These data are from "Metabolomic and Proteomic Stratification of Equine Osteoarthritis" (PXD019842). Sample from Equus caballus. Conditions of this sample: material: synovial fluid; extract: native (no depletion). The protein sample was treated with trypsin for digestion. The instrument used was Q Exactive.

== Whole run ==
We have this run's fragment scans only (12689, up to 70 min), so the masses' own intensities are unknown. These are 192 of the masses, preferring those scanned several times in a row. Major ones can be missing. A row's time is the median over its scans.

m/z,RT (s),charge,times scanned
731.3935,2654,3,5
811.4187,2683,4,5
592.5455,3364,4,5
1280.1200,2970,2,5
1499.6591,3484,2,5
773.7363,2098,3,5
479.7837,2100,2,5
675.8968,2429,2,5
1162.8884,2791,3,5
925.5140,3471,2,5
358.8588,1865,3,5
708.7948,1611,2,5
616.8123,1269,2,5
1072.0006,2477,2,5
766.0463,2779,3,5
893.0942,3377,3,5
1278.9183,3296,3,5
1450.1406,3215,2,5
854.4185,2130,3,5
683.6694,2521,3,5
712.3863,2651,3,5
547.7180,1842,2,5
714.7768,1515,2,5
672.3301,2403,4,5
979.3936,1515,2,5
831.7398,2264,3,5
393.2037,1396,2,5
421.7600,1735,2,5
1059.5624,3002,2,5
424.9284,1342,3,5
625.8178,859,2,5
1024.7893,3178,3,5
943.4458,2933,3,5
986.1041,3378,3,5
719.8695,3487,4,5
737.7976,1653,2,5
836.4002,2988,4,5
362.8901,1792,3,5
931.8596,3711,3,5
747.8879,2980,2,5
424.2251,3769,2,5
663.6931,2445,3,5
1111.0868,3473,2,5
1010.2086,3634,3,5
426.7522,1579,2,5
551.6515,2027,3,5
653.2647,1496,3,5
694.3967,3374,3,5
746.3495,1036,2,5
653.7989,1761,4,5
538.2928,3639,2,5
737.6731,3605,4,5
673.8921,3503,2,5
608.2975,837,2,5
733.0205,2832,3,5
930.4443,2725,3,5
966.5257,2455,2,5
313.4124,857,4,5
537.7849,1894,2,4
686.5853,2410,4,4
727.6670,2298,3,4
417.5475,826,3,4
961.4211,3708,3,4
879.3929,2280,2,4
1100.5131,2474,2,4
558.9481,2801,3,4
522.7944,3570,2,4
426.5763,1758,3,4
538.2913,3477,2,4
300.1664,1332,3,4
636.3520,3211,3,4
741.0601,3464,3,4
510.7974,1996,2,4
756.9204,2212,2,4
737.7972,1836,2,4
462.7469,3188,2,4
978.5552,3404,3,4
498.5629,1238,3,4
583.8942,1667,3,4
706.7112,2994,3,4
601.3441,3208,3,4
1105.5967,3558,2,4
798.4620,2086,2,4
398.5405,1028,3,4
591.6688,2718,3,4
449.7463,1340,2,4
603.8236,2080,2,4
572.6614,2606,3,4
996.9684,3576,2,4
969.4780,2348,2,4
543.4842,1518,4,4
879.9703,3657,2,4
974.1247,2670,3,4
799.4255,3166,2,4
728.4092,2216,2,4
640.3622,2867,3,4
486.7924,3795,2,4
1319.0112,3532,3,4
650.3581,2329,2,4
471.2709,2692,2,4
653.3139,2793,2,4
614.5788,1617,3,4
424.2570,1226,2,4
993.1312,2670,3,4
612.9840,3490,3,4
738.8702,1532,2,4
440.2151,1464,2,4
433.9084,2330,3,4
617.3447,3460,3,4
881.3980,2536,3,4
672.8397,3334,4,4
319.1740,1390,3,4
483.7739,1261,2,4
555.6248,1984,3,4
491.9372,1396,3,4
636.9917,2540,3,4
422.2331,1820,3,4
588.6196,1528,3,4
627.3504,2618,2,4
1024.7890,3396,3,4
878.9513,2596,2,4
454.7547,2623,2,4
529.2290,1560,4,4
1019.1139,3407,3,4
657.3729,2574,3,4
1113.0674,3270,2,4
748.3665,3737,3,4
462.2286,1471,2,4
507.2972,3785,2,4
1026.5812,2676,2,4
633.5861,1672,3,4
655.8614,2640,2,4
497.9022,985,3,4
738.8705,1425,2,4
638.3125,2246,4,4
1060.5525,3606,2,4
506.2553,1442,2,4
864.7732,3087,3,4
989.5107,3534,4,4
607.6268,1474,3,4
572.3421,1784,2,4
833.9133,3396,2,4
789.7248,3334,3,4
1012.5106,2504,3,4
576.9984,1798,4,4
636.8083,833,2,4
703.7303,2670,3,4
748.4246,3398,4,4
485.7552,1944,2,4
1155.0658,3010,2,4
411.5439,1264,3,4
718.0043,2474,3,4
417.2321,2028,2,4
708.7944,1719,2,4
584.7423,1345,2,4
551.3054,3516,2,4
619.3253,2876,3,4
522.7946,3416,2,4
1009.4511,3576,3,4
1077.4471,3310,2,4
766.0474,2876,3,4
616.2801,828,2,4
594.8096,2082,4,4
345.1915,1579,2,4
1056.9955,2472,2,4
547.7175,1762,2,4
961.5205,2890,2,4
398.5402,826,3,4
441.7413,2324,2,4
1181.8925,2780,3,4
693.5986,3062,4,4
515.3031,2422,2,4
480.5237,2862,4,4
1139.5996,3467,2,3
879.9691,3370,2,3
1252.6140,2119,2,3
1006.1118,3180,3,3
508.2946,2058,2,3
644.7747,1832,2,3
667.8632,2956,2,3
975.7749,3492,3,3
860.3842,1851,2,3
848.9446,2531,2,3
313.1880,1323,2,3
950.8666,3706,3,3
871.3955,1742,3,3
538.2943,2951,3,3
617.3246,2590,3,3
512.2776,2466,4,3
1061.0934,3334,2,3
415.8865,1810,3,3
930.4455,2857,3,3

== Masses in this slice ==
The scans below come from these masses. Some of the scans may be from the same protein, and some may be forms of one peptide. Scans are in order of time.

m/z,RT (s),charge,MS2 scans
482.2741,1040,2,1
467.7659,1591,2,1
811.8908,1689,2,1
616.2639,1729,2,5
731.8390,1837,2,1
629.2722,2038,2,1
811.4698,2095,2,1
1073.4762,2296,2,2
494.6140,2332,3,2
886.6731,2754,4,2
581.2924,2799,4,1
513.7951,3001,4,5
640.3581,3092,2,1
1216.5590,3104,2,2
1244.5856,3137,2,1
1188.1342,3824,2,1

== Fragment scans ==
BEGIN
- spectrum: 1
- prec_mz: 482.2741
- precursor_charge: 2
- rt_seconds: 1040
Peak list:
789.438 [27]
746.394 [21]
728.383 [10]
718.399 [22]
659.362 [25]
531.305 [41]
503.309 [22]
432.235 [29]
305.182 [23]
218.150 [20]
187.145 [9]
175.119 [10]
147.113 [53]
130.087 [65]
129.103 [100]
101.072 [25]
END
Proposed peptides:
#1 RQFVQSAK: high, 99%
Protein: Talin 1 (TLN1, A0A9L0T6A2)
Fragment matches: 101.072 [imm(Q)], 129.103 [y1-H2O], 130.087 [y1-NH3], 147.113 [y1], 218.150 [y2], 305.182 [y3], 432.235 [b3], 503.309 [a4], 531.305 [b4], 659.362 [b5], 718.399 [a6], 728.383 [b6-H2O], 746.394 [b6]

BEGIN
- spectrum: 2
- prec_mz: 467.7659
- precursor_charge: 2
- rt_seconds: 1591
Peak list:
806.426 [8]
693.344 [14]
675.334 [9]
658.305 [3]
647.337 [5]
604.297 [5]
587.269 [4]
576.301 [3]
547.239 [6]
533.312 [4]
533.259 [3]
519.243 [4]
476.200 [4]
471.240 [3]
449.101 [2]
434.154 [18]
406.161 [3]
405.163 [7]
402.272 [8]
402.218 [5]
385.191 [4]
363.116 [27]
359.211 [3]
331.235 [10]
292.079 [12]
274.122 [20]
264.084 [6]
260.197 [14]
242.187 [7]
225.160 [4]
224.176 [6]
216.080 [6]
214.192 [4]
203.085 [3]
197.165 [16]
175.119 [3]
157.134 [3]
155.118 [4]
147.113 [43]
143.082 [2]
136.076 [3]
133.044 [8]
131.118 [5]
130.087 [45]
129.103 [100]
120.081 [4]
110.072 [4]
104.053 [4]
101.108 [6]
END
Proposed peptides:
#1 KLC[Carbamidomethyl]MAALK: high, 99%
Protein: Vitamin D-binding protein (GC, F6T0P6)
Fragment matches: 101.108 [a1], 104.053 [imm(M)], 129.103 [y1-H2O], 130.087 [y1-NH3], 133.044 [imm(C(cam))], 143.082 [int AA], 147.113 [y1], 203.085 [int MA], 214.192 [a2], 224.176 [b2-H2O], 225.160 [b2-NH3], 242.187 [b2], 260.197 [y2], 264.084 [int C[Carbamidomethyl]M-CO], 274.122 [int LC[Carbamidomethyl]], 292.079 [int C[Carbamidomethyl]M], 331.235 [y3], 363.116 [int C[Carbamidomethyl]MA], 385.191 [b3-NH3], 402.218 [b3], 402.272 [y4], 405.163 [int LC[Carbamidomethyl]M], 434.154 [int C[Carbamidomethyl]MAA], 476.200 [int LC[Carbamidomethyl]MA], 533.259 [b4], 533.312 [y5], 576.301 [a5], 587.269 [b5-NH3], 604.297 [b5], 647.337 [a6], 658.305 [b6-NH3], 675.334 [b6], 693.344 [y6], 806.426 [y7]

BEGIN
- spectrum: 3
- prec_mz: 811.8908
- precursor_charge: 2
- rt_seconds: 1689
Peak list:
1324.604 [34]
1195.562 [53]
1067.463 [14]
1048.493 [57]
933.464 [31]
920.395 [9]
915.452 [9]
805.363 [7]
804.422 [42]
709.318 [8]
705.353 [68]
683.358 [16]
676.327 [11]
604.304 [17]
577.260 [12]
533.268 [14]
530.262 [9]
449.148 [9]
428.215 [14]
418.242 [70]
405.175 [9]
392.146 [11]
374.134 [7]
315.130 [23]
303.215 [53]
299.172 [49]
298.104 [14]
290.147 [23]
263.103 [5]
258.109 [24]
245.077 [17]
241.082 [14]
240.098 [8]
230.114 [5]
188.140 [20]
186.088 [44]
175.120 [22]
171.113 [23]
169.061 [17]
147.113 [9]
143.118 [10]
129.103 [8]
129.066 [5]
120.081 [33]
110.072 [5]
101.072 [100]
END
Proposed peptides:
#1 LGQEFDEVTADDRK: high, 99%
Protein: Fatty acid binding protein 4 (FABP4, A0A3Q2L425)
Fragment matches: 101.072 [imm(Q)], 120.081 [imm(F)], 129.103 [y1-H2O], 143.118 [a2], 147.113 [y1], 171.113 [b2], 186.088 [int GQ], 230.114 [int QE-CO], 240.098 [int QE-H2O], 245.077 [int DE], 258.109 [int QE], 263.103 [int FD], 299.172 [b3], 303.215 [y2], 315.130 [int GQE], 374.134 [int EFD-H2O], 392.146 [int EFD], 405.175 [int QEF], 418.242 [y3], 428.215 [b4], 533.268 [y4], 604.304 [y5], 705.353 [y6], 804.422 [y7], 915.452 [y8-H2O], 933.464 [y8], 1048.493 [y9], 1195.562 [y10], 1324.604 [y11]

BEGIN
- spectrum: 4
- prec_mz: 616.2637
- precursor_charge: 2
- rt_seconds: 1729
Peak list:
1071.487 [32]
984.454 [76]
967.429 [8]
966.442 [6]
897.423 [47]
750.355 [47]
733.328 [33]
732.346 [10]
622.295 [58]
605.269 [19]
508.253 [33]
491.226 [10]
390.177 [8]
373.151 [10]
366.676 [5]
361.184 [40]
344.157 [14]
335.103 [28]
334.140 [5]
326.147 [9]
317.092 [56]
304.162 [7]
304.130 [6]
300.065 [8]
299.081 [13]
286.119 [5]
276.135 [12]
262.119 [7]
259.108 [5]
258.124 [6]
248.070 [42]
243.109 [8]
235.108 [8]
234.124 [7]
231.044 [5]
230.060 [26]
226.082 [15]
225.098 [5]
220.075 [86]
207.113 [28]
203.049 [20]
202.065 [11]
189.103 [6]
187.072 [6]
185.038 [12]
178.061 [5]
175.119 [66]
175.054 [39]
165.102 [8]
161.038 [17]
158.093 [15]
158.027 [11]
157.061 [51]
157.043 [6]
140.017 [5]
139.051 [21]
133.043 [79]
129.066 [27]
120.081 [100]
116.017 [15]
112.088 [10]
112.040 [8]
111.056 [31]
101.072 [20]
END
Proposed peptides:
#1 C[Carbamidomethyl]SSFQNFGER: high, 99%
Protein: Albumin (ALB, P35747)
Fragment matches: 101.072 [imm(Q)], 112.088 [imm(R-NH3)], 120.081 [imm(F)], 133.043 [a1], 158.093 [y1-NH3], 175.119 [y1], 187.072 [int GE], 207.113 [int SF-CO], 220.075 [a2], 230.060 [b2-H2O], 234.124 [int NF-CO], 235.108 [int SF], 243.109 [int QN], 248.070 [b2], 262.119 [int NF], 276.135 [int FQ], 304.162 [y2], 317.092 [b3-H2O], 334.140 [int FGE], 335.103 [b3], 344.157 [y3-NH3], 361.184 [y3], 366.676 [y6-H2O++], 390.177 [int FQN], 491.226 [y4-NH3], 508.253 [y4], 605.269 [y5-NH3], 622.295 [y5], 732.346 [y6-H2O], 733.328 [y6-NH3], 750.355 [y6], 897.423 [y7], 966.442 [y8-H2O], 967.429 [y8-NH3], 984.454 [y8], 1071.487 [y9]

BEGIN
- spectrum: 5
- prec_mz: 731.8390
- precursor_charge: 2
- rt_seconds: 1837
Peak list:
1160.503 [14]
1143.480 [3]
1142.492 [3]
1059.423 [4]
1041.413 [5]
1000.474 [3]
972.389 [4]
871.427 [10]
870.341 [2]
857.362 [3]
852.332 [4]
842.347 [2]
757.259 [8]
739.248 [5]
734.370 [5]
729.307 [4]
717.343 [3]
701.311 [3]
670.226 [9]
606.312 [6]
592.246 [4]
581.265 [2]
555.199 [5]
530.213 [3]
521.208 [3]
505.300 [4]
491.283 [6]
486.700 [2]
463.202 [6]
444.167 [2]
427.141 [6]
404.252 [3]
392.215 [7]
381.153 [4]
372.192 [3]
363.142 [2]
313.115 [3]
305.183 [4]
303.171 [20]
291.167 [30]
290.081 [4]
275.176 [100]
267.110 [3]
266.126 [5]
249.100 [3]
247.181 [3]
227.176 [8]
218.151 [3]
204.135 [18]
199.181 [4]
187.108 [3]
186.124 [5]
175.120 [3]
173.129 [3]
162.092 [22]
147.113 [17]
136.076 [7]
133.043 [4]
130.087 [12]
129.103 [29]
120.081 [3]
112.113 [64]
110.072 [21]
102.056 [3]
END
Proposed peptides:
#1 [Delta:H(2)C(2)]-YIC[Carbamidomethyl]EHQDSISGK: medium, 80%
Protein: Albumin (ALB, P35747), if the peptide is right
Fragment matches: 102.056 [imm(E)], 110.072 [imm(H)], 129.103 [y1-H2O], 130.087 [y1-NH3], 133.043 [imm(C(cam))], 136.076 [imm(Y)], 147.113 [y1], 162.092 [a1], 186.124 [y2-H2O], 187.108 [y2-NH3], 204.135 [y2], 249.100 [int EH-H2O], 266.126 [int HQ], 267.110 [int EH], 275.176 [a2], 290.081 [int C[Carbamidomethyl]E], 291.167 [y3], 303.171 [b2], 381.153 [int HQD], 404.252 [y4], 427.141 [int C[Carbamidomethyl]EH], 463.202 [b3], 486.700 [b7++], 491.283 [y5], 521.208 [b8-H2O++], 530.213 [b8++], 555.199 [int C[Carbamidomethyl]EHQ], 592.246 [b4], 606.312 [y6], 701.311 [a5], 717.343 [y7-NH3], 729.307 [b5], 734.370 [y7], 857.362 [b6], 871.427 [y8], 972.389 [b7], 1000.474 [y9], 1041.413 [b8-H2O], 1059.423 [b8], 1142.492 [y10-H2O], 1143.480 [y10-NH3], 1160.503 [y10]

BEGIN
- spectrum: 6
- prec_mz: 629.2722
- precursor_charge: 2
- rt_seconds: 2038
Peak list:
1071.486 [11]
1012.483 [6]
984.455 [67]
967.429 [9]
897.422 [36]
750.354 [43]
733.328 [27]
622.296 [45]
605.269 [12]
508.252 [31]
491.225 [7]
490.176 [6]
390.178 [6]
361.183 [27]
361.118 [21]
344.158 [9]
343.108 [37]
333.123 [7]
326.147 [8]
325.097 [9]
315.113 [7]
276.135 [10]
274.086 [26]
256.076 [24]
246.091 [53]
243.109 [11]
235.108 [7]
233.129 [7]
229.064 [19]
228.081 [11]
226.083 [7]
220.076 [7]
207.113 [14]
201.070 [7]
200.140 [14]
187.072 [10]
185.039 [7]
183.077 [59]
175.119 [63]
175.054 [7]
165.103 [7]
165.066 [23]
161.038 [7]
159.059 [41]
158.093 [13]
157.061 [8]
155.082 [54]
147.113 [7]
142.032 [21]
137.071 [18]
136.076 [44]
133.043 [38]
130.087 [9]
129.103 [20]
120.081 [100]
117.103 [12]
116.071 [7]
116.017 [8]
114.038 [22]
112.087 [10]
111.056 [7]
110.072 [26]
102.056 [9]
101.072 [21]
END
Relative to scan 4, this peptide measures about 26.02 Da heavier. Shared peaks include scan 4's y1, y3, y4, y5, y6, y7, y8 and y9. Moved by the same mass: scan 4's b2 to 274.086, b3 to 361.118.
Proposed peptides:
#1 [Delta:H(2)C(2)]-C[Carbamidomethyl]SSFQNFGER: fairly high, 90%
Protein: Albumin (ALB, P35747)
Fragment matches: 101.072 [imm(Q)], 102.056 [imm(E)], 112.087 [imm(R-NH3)], 120.081 [imm(F)], 133.043 [imm(C(cam))], 158.093 [y1-NH3], 159.059 [a1], 175.119 [y1], 187.072 [int GE], 207.113 [int SF-CO], 235.108 [int SF], 243.109 [int QN], 246.091 [a2], 256.076 [b2-H2O], 274.086 [b2], 276.135 [int FQ], 333.123 [a3], 343.108 [b3-H2O], 344.158 [y3-NH3], 361.118 [b3], 361.183 [y3], 390.178 [int FQN], 490.176 [b4-H2O], 491.225 [y4-NH3], 508.252 [y4], 605.269 [y5-NH3], 622.296 [y5], 733.328 [y6-NH3], 750.354 [y6], 897.422 [y7], 967.429 [y8-NH3], 984.455 [y8], 1071.486 [y9]

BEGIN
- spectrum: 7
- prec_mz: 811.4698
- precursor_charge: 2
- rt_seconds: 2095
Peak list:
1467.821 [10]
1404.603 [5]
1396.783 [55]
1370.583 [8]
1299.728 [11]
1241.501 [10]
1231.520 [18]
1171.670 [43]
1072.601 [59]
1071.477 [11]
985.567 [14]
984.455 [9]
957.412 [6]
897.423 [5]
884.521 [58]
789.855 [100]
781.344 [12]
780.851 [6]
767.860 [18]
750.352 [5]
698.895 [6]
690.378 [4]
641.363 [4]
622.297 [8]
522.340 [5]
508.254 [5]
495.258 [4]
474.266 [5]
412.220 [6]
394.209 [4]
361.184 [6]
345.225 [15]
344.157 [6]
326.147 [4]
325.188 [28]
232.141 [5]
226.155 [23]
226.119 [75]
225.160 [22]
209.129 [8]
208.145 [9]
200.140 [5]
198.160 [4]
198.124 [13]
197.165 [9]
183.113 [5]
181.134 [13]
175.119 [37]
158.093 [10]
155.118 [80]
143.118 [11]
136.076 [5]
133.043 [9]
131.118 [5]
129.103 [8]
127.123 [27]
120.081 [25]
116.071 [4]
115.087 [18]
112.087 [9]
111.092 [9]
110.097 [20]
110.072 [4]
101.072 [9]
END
Proposed peptides:
#1 [Delta:H(2)C(2)]-KAPQVSTPTLVEIGR: fairly high, 90%
Protein: Albumin (ALB, P35747)
Fragment matches: 101.072 [imm(Q)], 112.087 [imm(R-NH3)], 127.123 [a1], 155.118 [b1], 158.093 [y1-NH3], 175.119 [y1], 198.124 [int PQ-CO], 198.160 [a2], 208.145 [b2-H2O], 209.129 [b2-NH3], 226.119 [int PQ], 226.155 [b2], 232.141 [y2], 325.188 [int PQV], 345.225 [y3], 412.220 [int PQVS], 474.266 [y4], 641.363 [y12-H2O++], 690.378 [y13-NH3++], 698.895 [y13++], 884.521 [y8], 985.567 [y9], 1072.601 [y10], 1171.670 [y11], 1299.728 [y12], 1396.783 [y13], 1467.821 [y14]

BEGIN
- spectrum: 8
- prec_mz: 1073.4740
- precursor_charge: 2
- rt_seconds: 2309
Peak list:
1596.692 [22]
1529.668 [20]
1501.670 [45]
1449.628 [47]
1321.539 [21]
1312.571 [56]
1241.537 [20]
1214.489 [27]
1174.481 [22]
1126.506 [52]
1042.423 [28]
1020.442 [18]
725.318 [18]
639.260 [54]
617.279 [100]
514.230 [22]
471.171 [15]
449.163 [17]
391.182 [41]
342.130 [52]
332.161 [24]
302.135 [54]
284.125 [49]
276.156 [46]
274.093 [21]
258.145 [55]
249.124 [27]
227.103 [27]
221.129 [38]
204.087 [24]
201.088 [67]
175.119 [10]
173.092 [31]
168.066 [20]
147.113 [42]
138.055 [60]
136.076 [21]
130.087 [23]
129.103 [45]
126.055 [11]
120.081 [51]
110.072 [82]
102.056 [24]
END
Proposed peptides:
#1 AETFTFHADIC[Carbamidomethyl]TLPEDEK, carrying a sodium ion in place of a proton (+21.982 Da) at an undetermined site: fairly high, 90%
Protein: Albumin (ALB, P35747)
Fragment matches: 102.056 [imm(E)], 110.072 [imm(H)], 120.081 [imm(F)], 129.103 [y1-H2O], 130.087 [y1-NH3], 147.113 [y1], 173.092 [a2], 201.088 [b2], 221.129 [int TF-CO], 249.124 [int TF], 258.145 [y2-H2O], 276.156 [y2], 284.125 [b3-H2O], 302.135 [b3], 391.182 [y3], 639.260 [y5], 725.318 [y12++], 1020.442 [b9], 1126.506 [y9], 1241.537 [y10], 1312.571 [y11], 1449.628 [y12], 1596.692 [y13]

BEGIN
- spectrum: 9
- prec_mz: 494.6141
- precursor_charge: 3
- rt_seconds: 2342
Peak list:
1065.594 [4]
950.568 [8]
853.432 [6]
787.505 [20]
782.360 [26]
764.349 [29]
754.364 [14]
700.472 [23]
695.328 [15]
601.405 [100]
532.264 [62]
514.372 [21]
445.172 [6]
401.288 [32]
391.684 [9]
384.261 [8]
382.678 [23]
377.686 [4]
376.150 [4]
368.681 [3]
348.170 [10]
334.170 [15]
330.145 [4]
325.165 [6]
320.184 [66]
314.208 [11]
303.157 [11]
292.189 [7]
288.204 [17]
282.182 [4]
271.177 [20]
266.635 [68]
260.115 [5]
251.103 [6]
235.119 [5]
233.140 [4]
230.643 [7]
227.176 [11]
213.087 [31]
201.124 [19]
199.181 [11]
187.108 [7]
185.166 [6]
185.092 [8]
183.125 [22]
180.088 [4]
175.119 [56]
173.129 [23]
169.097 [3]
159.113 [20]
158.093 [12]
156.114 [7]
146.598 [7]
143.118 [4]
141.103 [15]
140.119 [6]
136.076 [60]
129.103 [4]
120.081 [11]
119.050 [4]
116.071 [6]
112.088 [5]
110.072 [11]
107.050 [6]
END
Proposed peptides:
#1 [Delta:H(2)C(2)]-RHPDYSVSLLLR: fairly high, 90%
Protein: Albumin (ALB, P35747)
Fragment matches: 110.072 [imm(H)], 112.088 [imm(R-NH3)], 136.076 [imm(Y)], 158.093 [y1-NH3], 159.113 [int SV-CO], 169.097 [int SV-H2O], 173.129 [int SL-CO], 175.119 [y1], 183.125 [b1], 185.092 [int PD-CO], 187.108 [int SV], 199.181 [int LL-CO], 201.124 [int SL], 213.087 [int PD], 227.176 [int LL], 235.119 [int HP], 251.103 [int YS], 266.635 [b4++], 271.177 [y2-NH3], 288.204 [y2], 292.189 [a2], 303.157 [b2-NH3], 314.208 [int SLL], 320.184 [b2], 348.170 [b5++], 376.150 [int PDY], 382.678 [b6-H2O++], 384.261 [y3-NH3], 391.684 [b6++], 401.288 [y3], 514.372 [y4], 532.264 [b4], 601.405 [y5], 695.328 [b5], 700.472 [y6], 754.364 [a6], 764.349 [b6-H2O], 782.360 [b6], 787.505 [y7], 950.568 [y8], 1065.594 [y9]

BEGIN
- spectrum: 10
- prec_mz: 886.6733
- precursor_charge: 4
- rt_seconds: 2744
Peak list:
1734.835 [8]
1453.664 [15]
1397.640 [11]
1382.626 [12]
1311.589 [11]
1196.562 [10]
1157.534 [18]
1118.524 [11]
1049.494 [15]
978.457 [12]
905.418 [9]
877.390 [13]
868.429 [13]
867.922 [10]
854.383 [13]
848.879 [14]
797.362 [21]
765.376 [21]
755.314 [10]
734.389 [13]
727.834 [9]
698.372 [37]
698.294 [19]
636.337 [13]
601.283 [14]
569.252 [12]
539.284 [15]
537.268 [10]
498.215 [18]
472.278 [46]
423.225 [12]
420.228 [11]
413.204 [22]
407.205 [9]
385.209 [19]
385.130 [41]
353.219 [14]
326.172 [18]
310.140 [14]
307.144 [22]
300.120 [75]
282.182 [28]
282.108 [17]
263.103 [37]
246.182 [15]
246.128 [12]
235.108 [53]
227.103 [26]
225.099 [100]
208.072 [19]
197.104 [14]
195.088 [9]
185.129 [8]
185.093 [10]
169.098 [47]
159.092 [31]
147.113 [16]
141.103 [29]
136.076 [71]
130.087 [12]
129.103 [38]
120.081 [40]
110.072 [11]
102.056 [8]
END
Proposed peptides: unknown

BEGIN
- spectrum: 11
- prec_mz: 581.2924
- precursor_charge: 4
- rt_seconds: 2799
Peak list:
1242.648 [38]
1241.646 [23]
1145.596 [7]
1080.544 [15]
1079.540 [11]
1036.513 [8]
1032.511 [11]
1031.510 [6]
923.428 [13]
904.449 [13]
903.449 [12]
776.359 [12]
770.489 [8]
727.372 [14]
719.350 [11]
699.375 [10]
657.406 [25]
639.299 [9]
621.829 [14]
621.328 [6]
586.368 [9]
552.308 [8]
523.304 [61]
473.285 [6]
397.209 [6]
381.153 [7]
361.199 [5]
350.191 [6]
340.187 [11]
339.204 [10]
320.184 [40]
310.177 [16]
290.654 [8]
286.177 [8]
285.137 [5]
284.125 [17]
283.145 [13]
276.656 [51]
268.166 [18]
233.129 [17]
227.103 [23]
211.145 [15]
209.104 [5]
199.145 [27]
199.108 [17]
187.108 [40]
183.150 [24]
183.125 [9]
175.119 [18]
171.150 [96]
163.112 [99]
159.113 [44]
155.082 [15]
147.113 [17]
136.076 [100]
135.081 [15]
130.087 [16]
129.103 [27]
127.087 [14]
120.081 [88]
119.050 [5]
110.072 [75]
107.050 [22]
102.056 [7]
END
Proposed peptides:
#1 [Delta:H(2)C(2)]-RHPYFYGPELLFHAEEYK: medium, 70%
Protein: Albumin (ALB, P35747), if the peptide is right
Fragment matches: 102.056 [imm(E)], 110.072 [imm(H)], 120.081 [imm(F)], 129.103 [y1-H2O], 130.087 [y1-NH3], 136.076 [imm(Y)], 147.113 [y1], 183.125 [b1], 284.125 [int GPE], 290.654 [b4++], 310.177 [y2], 320.184 [b2], 340.187 [int PEL], 397.209 [int GPEL], 639.299 [y5], 699.375 [a5], 727.372 [b5], 776.359 [y6], 923.428 [y7], 1036.513 [y8]

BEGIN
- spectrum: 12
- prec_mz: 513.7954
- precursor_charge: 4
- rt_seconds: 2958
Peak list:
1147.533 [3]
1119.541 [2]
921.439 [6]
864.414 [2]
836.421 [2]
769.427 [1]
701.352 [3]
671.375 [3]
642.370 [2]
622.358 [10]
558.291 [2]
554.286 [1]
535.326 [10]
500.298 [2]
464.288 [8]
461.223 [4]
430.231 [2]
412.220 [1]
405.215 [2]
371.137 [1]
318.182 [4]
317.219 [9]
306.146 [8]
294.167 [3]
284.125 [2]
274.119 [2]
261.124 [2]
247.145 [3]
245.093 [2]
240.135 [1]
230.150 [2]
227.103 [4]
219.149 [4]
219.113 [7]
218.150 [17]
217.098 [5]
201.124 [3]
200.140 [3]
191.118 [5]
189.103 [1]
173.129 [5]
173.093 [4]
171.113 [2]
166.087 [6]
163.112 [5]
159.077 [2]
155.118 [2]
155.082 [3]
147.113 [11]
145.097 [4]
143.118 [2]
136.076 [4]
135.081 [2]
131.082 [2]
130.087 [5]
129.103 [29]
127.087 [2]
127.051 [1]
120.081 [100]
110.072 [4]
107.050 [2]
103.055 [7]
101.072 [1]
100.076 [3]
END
Proposed peptides:
#1 ATKEQLKTVLGNFSAFVAK: high, 99%
Protein: Albumin (ALB, P35747)
Fragment matches: 101.072 [imm(Q)], 120.081 [imm(F)], 129.103 [y1-H2O], 130.087 [y1-NH3], 131.082 [int SA-CO], 143.118 [int LG-CO], 145.097 [a2], 147.113 [y1], 155.082 [b2-H2O], 159.077 [int SA], 171.113 [int LG], 173.093 [b2], 191.118 [int AF-CO], 200.140 [y2-H2O], 201.124 [y2-NH3], 218.150 [y2], 219.113 [int AF], 219.149 [int FV-CO], 230.150 [int TK], 247.145 [int FV], 306.146 [int FSA], 317.219 [y3], 318.182 [int AFV], 405.215 [int SAFV], 412.220 [b4-H2O], 430.231 [b4], 464.288 [y4], 500.298 [b9++], 535.326 [y5], 558.291 [b5], 622.358 [y6], 642.370 [b12++], 671.375 [b6], 769.427 [y7]

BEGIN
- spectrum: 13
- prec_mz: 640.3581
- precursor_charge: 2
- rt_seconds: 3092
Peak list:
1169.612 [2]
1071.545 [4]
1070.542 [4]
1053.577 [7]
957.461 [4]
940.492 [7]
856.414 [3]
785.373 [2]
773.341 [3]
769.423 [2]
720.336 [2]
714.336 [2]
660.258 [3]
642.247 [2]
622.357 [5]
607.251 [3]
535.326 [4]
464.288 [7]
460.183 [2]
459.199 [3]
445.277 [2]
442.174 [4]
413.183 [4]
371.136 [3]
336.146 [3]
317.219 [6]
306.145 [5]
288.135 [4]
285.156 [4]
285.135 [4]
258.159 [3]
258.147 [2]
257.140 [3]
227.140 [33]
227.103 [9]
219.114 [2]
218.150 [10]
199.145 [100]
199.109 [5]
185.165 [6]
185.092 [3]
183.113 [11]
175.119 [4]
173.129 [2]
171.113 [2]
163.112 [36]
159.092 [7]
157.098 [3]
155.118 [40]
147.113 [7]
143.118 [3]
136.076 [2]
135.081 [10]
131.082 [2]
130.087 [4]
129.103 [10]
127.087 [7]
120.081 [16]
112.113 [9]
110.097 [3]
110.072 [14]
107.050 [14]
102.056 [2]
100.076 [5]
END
Compared with scan 12, the neutral mass is about 772.45 Da lighter. The peaks in common include scan 12's y1, y2, y3, y4, y5, y6 and y7.
Proposed peptides:
#1 [Delta:H(2)C(2)]-TVLGNFSAFVAK: fairly high, 85%
Protein: Albumin (ALB, P35747)
Fragment matches: 100.076 [a1], 120.081 [imm(F)], 129.103 [y1-H2O], 130.087 [y1-NH3], 143.118 [int LG-CO], 147.113 [y1], 171.113 [int LG], 199.145 [a2], 218.150 [y2], 219.114 [int AF], 227.140 [b2], 285.156 [int LGN], 288.135 [int FSA-H2O], 306.145 [int FSA], 317.219 [y3], 464.288 [y4], 535.326 [y5], 622.357 [y6], 769.423 [y7], 940.492 [y9], 1053.577 [y10]

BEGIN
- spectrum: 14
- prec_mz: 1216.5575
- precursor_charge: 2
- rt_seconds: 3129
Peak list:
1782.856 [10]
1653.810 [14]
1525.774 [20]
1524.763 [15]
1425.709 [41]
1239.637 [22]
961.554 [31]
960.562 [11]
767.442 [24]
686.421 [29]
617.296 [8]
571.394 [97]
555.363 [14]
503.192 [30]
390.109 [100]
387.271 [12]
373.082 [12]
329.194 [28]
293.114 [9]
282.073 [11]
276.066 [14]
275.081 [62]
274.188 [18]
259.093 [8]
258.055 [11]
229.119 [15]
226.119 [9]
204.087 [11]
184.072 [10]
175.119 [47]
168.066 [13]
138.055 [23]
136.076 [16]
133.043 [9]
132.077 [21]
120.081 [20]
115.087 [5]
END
Proposed peptides:
#1 NC[Carbamidomethyl]DLFEEVGEYDFQN[Deamidated]ALIVR: high, 99%
Protein: Albumin (ALB, P35747)
Fragment matches: 120.081 [imm(F)], 133.043 [imm(C(cam))], 136.076 [imm(Y)], 175.119 [y1], 229.119 [int DL], 258.055 [b2-NH3], 259.093 [int EE], 274.188 [y2], 275.081 [b2], 276.066 [int C[Carbamidomethyl]D], 293.114 [int EY], 373.082 [b3-NH3], 387.271 [y3], 390.109 [b3], 503.192 [b4], 571.394 [y5], 686.421 [y6], 961.554 [y8], 1239.637 [y10], 1425.709 [y12], 1524.763 [y13], 1525.774 [y13 M+1], 1653.810 [y14], 1782.856 [y15]

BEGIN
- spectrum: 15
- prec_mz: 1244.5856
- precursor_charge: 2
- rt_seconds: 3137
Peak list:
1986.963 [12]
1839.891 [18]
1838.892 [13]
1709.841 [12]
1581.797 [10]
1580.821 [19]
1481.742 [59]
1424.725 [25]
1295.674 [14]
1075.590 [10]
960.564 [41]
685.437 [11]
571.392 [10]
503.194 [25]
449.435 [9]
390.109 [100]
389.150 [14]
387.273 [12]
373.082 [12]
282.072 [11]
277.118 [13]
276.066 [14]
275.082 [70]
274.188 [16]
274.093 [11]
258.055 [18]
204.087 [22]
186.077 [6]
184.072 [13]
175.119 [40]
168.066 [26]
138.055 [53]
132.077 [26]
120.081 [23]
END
Proposed peptides:
#1 NC[Carbamidomethyl]DLFEEVGEYD[Carbamidomethyl]FQNALIVR: very low, 35%
#2 NC[Carbamidomethyl]DLFEEVGE[Carbamidomethyl]YDFQNALIVR: very low, 20%
Same sequence; the site is what is uncertain.
Protein: Albumin (ALB, P35747), if the peptide is right
Fragment matches for the leading candidate: 120.081 [imm(F)], 175.119 [y1], 258.055 [b2-NH3], 274.188 [y2], 275.082 [b2], 276.066 [int C[Carbamidomethyl]D], 277.118 [int FE], 373.082 [b3-NH3], 387.273 [y3], 389.150 [int C[Carbamidomethyl]DL], 390.109 [b3], 503.194 [b4], 571.392 [y5], 685.437 [y6], 960.564 [y8], 1295.674 [y10], 1424.725 [y11], 1481.742 [y12], 1580.821 [y13], 1709.841 [y14], 1838.892 [y15], 1839.891 [y15 M+1]

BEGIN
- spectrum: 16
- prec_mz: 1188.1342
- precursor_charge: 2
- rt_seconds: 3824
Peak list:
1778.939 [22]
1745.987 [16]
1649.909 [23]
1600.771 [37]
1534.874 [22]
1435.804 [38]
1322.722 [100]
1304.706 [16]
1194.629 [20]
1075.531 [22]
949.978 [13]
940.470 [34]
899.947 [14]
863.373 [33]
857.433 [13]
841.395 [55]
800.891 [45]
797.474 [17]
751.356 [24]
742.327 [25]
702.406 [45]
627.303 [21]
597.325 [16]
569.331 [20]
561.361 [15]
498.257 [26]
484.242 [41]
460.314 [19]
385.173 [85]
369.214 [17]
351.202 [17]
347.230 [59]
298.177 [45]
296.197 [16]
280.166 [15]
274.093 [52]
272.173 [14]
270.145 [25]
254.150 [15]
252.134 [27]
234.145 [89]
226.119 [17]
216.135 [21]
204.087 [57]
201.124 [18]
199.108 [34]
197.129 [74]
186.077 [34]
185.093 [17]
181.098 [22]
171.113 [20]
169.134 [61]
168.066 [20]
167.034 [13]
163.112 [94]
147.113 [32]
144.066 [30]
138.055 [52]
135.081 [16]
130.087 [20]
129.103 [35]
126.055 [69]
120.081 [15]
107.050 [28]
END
Proposed peptides:
#1 VPTADLEDVLPLAEDITTILSK with a sodium ion in place of a proton (+21.982 Da) (unlocalised): fairly high, 90%
Protein: Vitamin D-binding protein (GC, F6T0P6)
Fragment matches: 129.103 [y1-H2O], 130.087 [y1-NH3], 147.113 [y1], 169.134 [a2], 171.113 [int PT-CO], 181.098 [int PT-H2O], 197.129 [b2], 199.108 [int PT], 201.124 [int LS], 216.135 [y2-H2O], 234.145 [y2], 252.134 [int PTA-H2O], 270.145 [int PTA], 280.166 [b3-H2O], 298.177 [b3], 347.230 [y3], 351.202 [b4-H2O], 369.214 [b4], 385.173 [int PTAD], 460.314 [y4], 484.242 [b5], 498.257 [int PTADL], 561.361 [y5], 569.331 [a6], 597.325 [b6], 627.303 [int PTADLE], 841.395 [b8], 940.470 [b9], 1304.706 [y12-H2O], 1322.722 [y12], 1435.804 [y13], 1534.874 [y14], 1600.771 [b15], 1649.909 [y15], 1778.939 [y16]

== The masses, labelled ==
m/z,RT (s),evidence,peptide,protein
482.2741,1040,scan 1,RQFVQSAK,TLN1
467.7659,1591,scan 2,KLC[Carbamidomethyl]MAALK,Vitamin D-binding protein (F6T0P6)
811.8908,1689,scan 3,LGQEFDEVTADDRK,FABP4
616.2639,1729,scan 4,C[Carbamidomethyl]SSFQNFGER,ALB
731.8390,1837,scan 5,[Delta:H(2)C(2)]-YIC[Carbamidomethyl]EHQDSISGK (uncertain),"ALB, if the peptide is right"
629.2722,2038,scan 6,[Delta:H(2)C(2)]-C[Carbamidomethyl]SSFQNFGER,ALB
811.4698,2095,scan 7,[Delta:H(2)C(2)]-KAPQVSTPTLVEIGR,ALB
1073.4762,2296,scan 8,AETFTFHADIC[Carbamidomethyl]TLPEDEK with a sodium ion in place of a proton (+21.982 Da) (unlocalised),ALB
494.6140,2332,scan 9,[Delta:H(2)C(2)]-RHPDYSVSLLLR,ALB
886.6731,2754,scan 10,unknown,-
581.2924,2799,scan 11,[Delta:H(2)C(2)]-RHPYFYGPELLFHAEEYK (uncertain),"ALB, if the peptide is right"
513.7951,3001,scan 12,ATKEQLKTVLGNFSAFVAK,ALB
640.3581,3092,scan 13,[Delta:H(2)C(2)]-TVLGNFSAFVAK,ALB
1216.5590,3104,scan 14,NC[Carbamidomethyl]DLFEEVGEYDFQN[Deamidated]ALIVR,ALB
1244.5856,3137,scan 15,NC[Carbamidomethyl]DLFEEVGEYD[Carbamidomethyl]FQNALIVR (only a guess),"ALB, if the peptide is right"
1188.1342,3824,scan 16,VPTADLEDVLPLAEDITTILSK + a sodium ion in place of a proton (+21.982 Da) (site open),Vitamin D-binding protein (F6T0P6)

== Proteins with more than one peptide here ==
- Scans 2 and 16: 2 peptides of Vitamin D-binding protein (GC, F6T0P6). These scans cover residues 134-141 and 257-278 of its 488 residues.
- Scans 4, 6, 7, 8, 9, 12, 13 and 14: 7 peptides of Albumin (ALB, P35747). These scans cover residues 223-232, 360-371, 414-433, 437-451, 527-544 and 562-580 of its 607 residues. Scans 5, 11 and 15 may belong here too.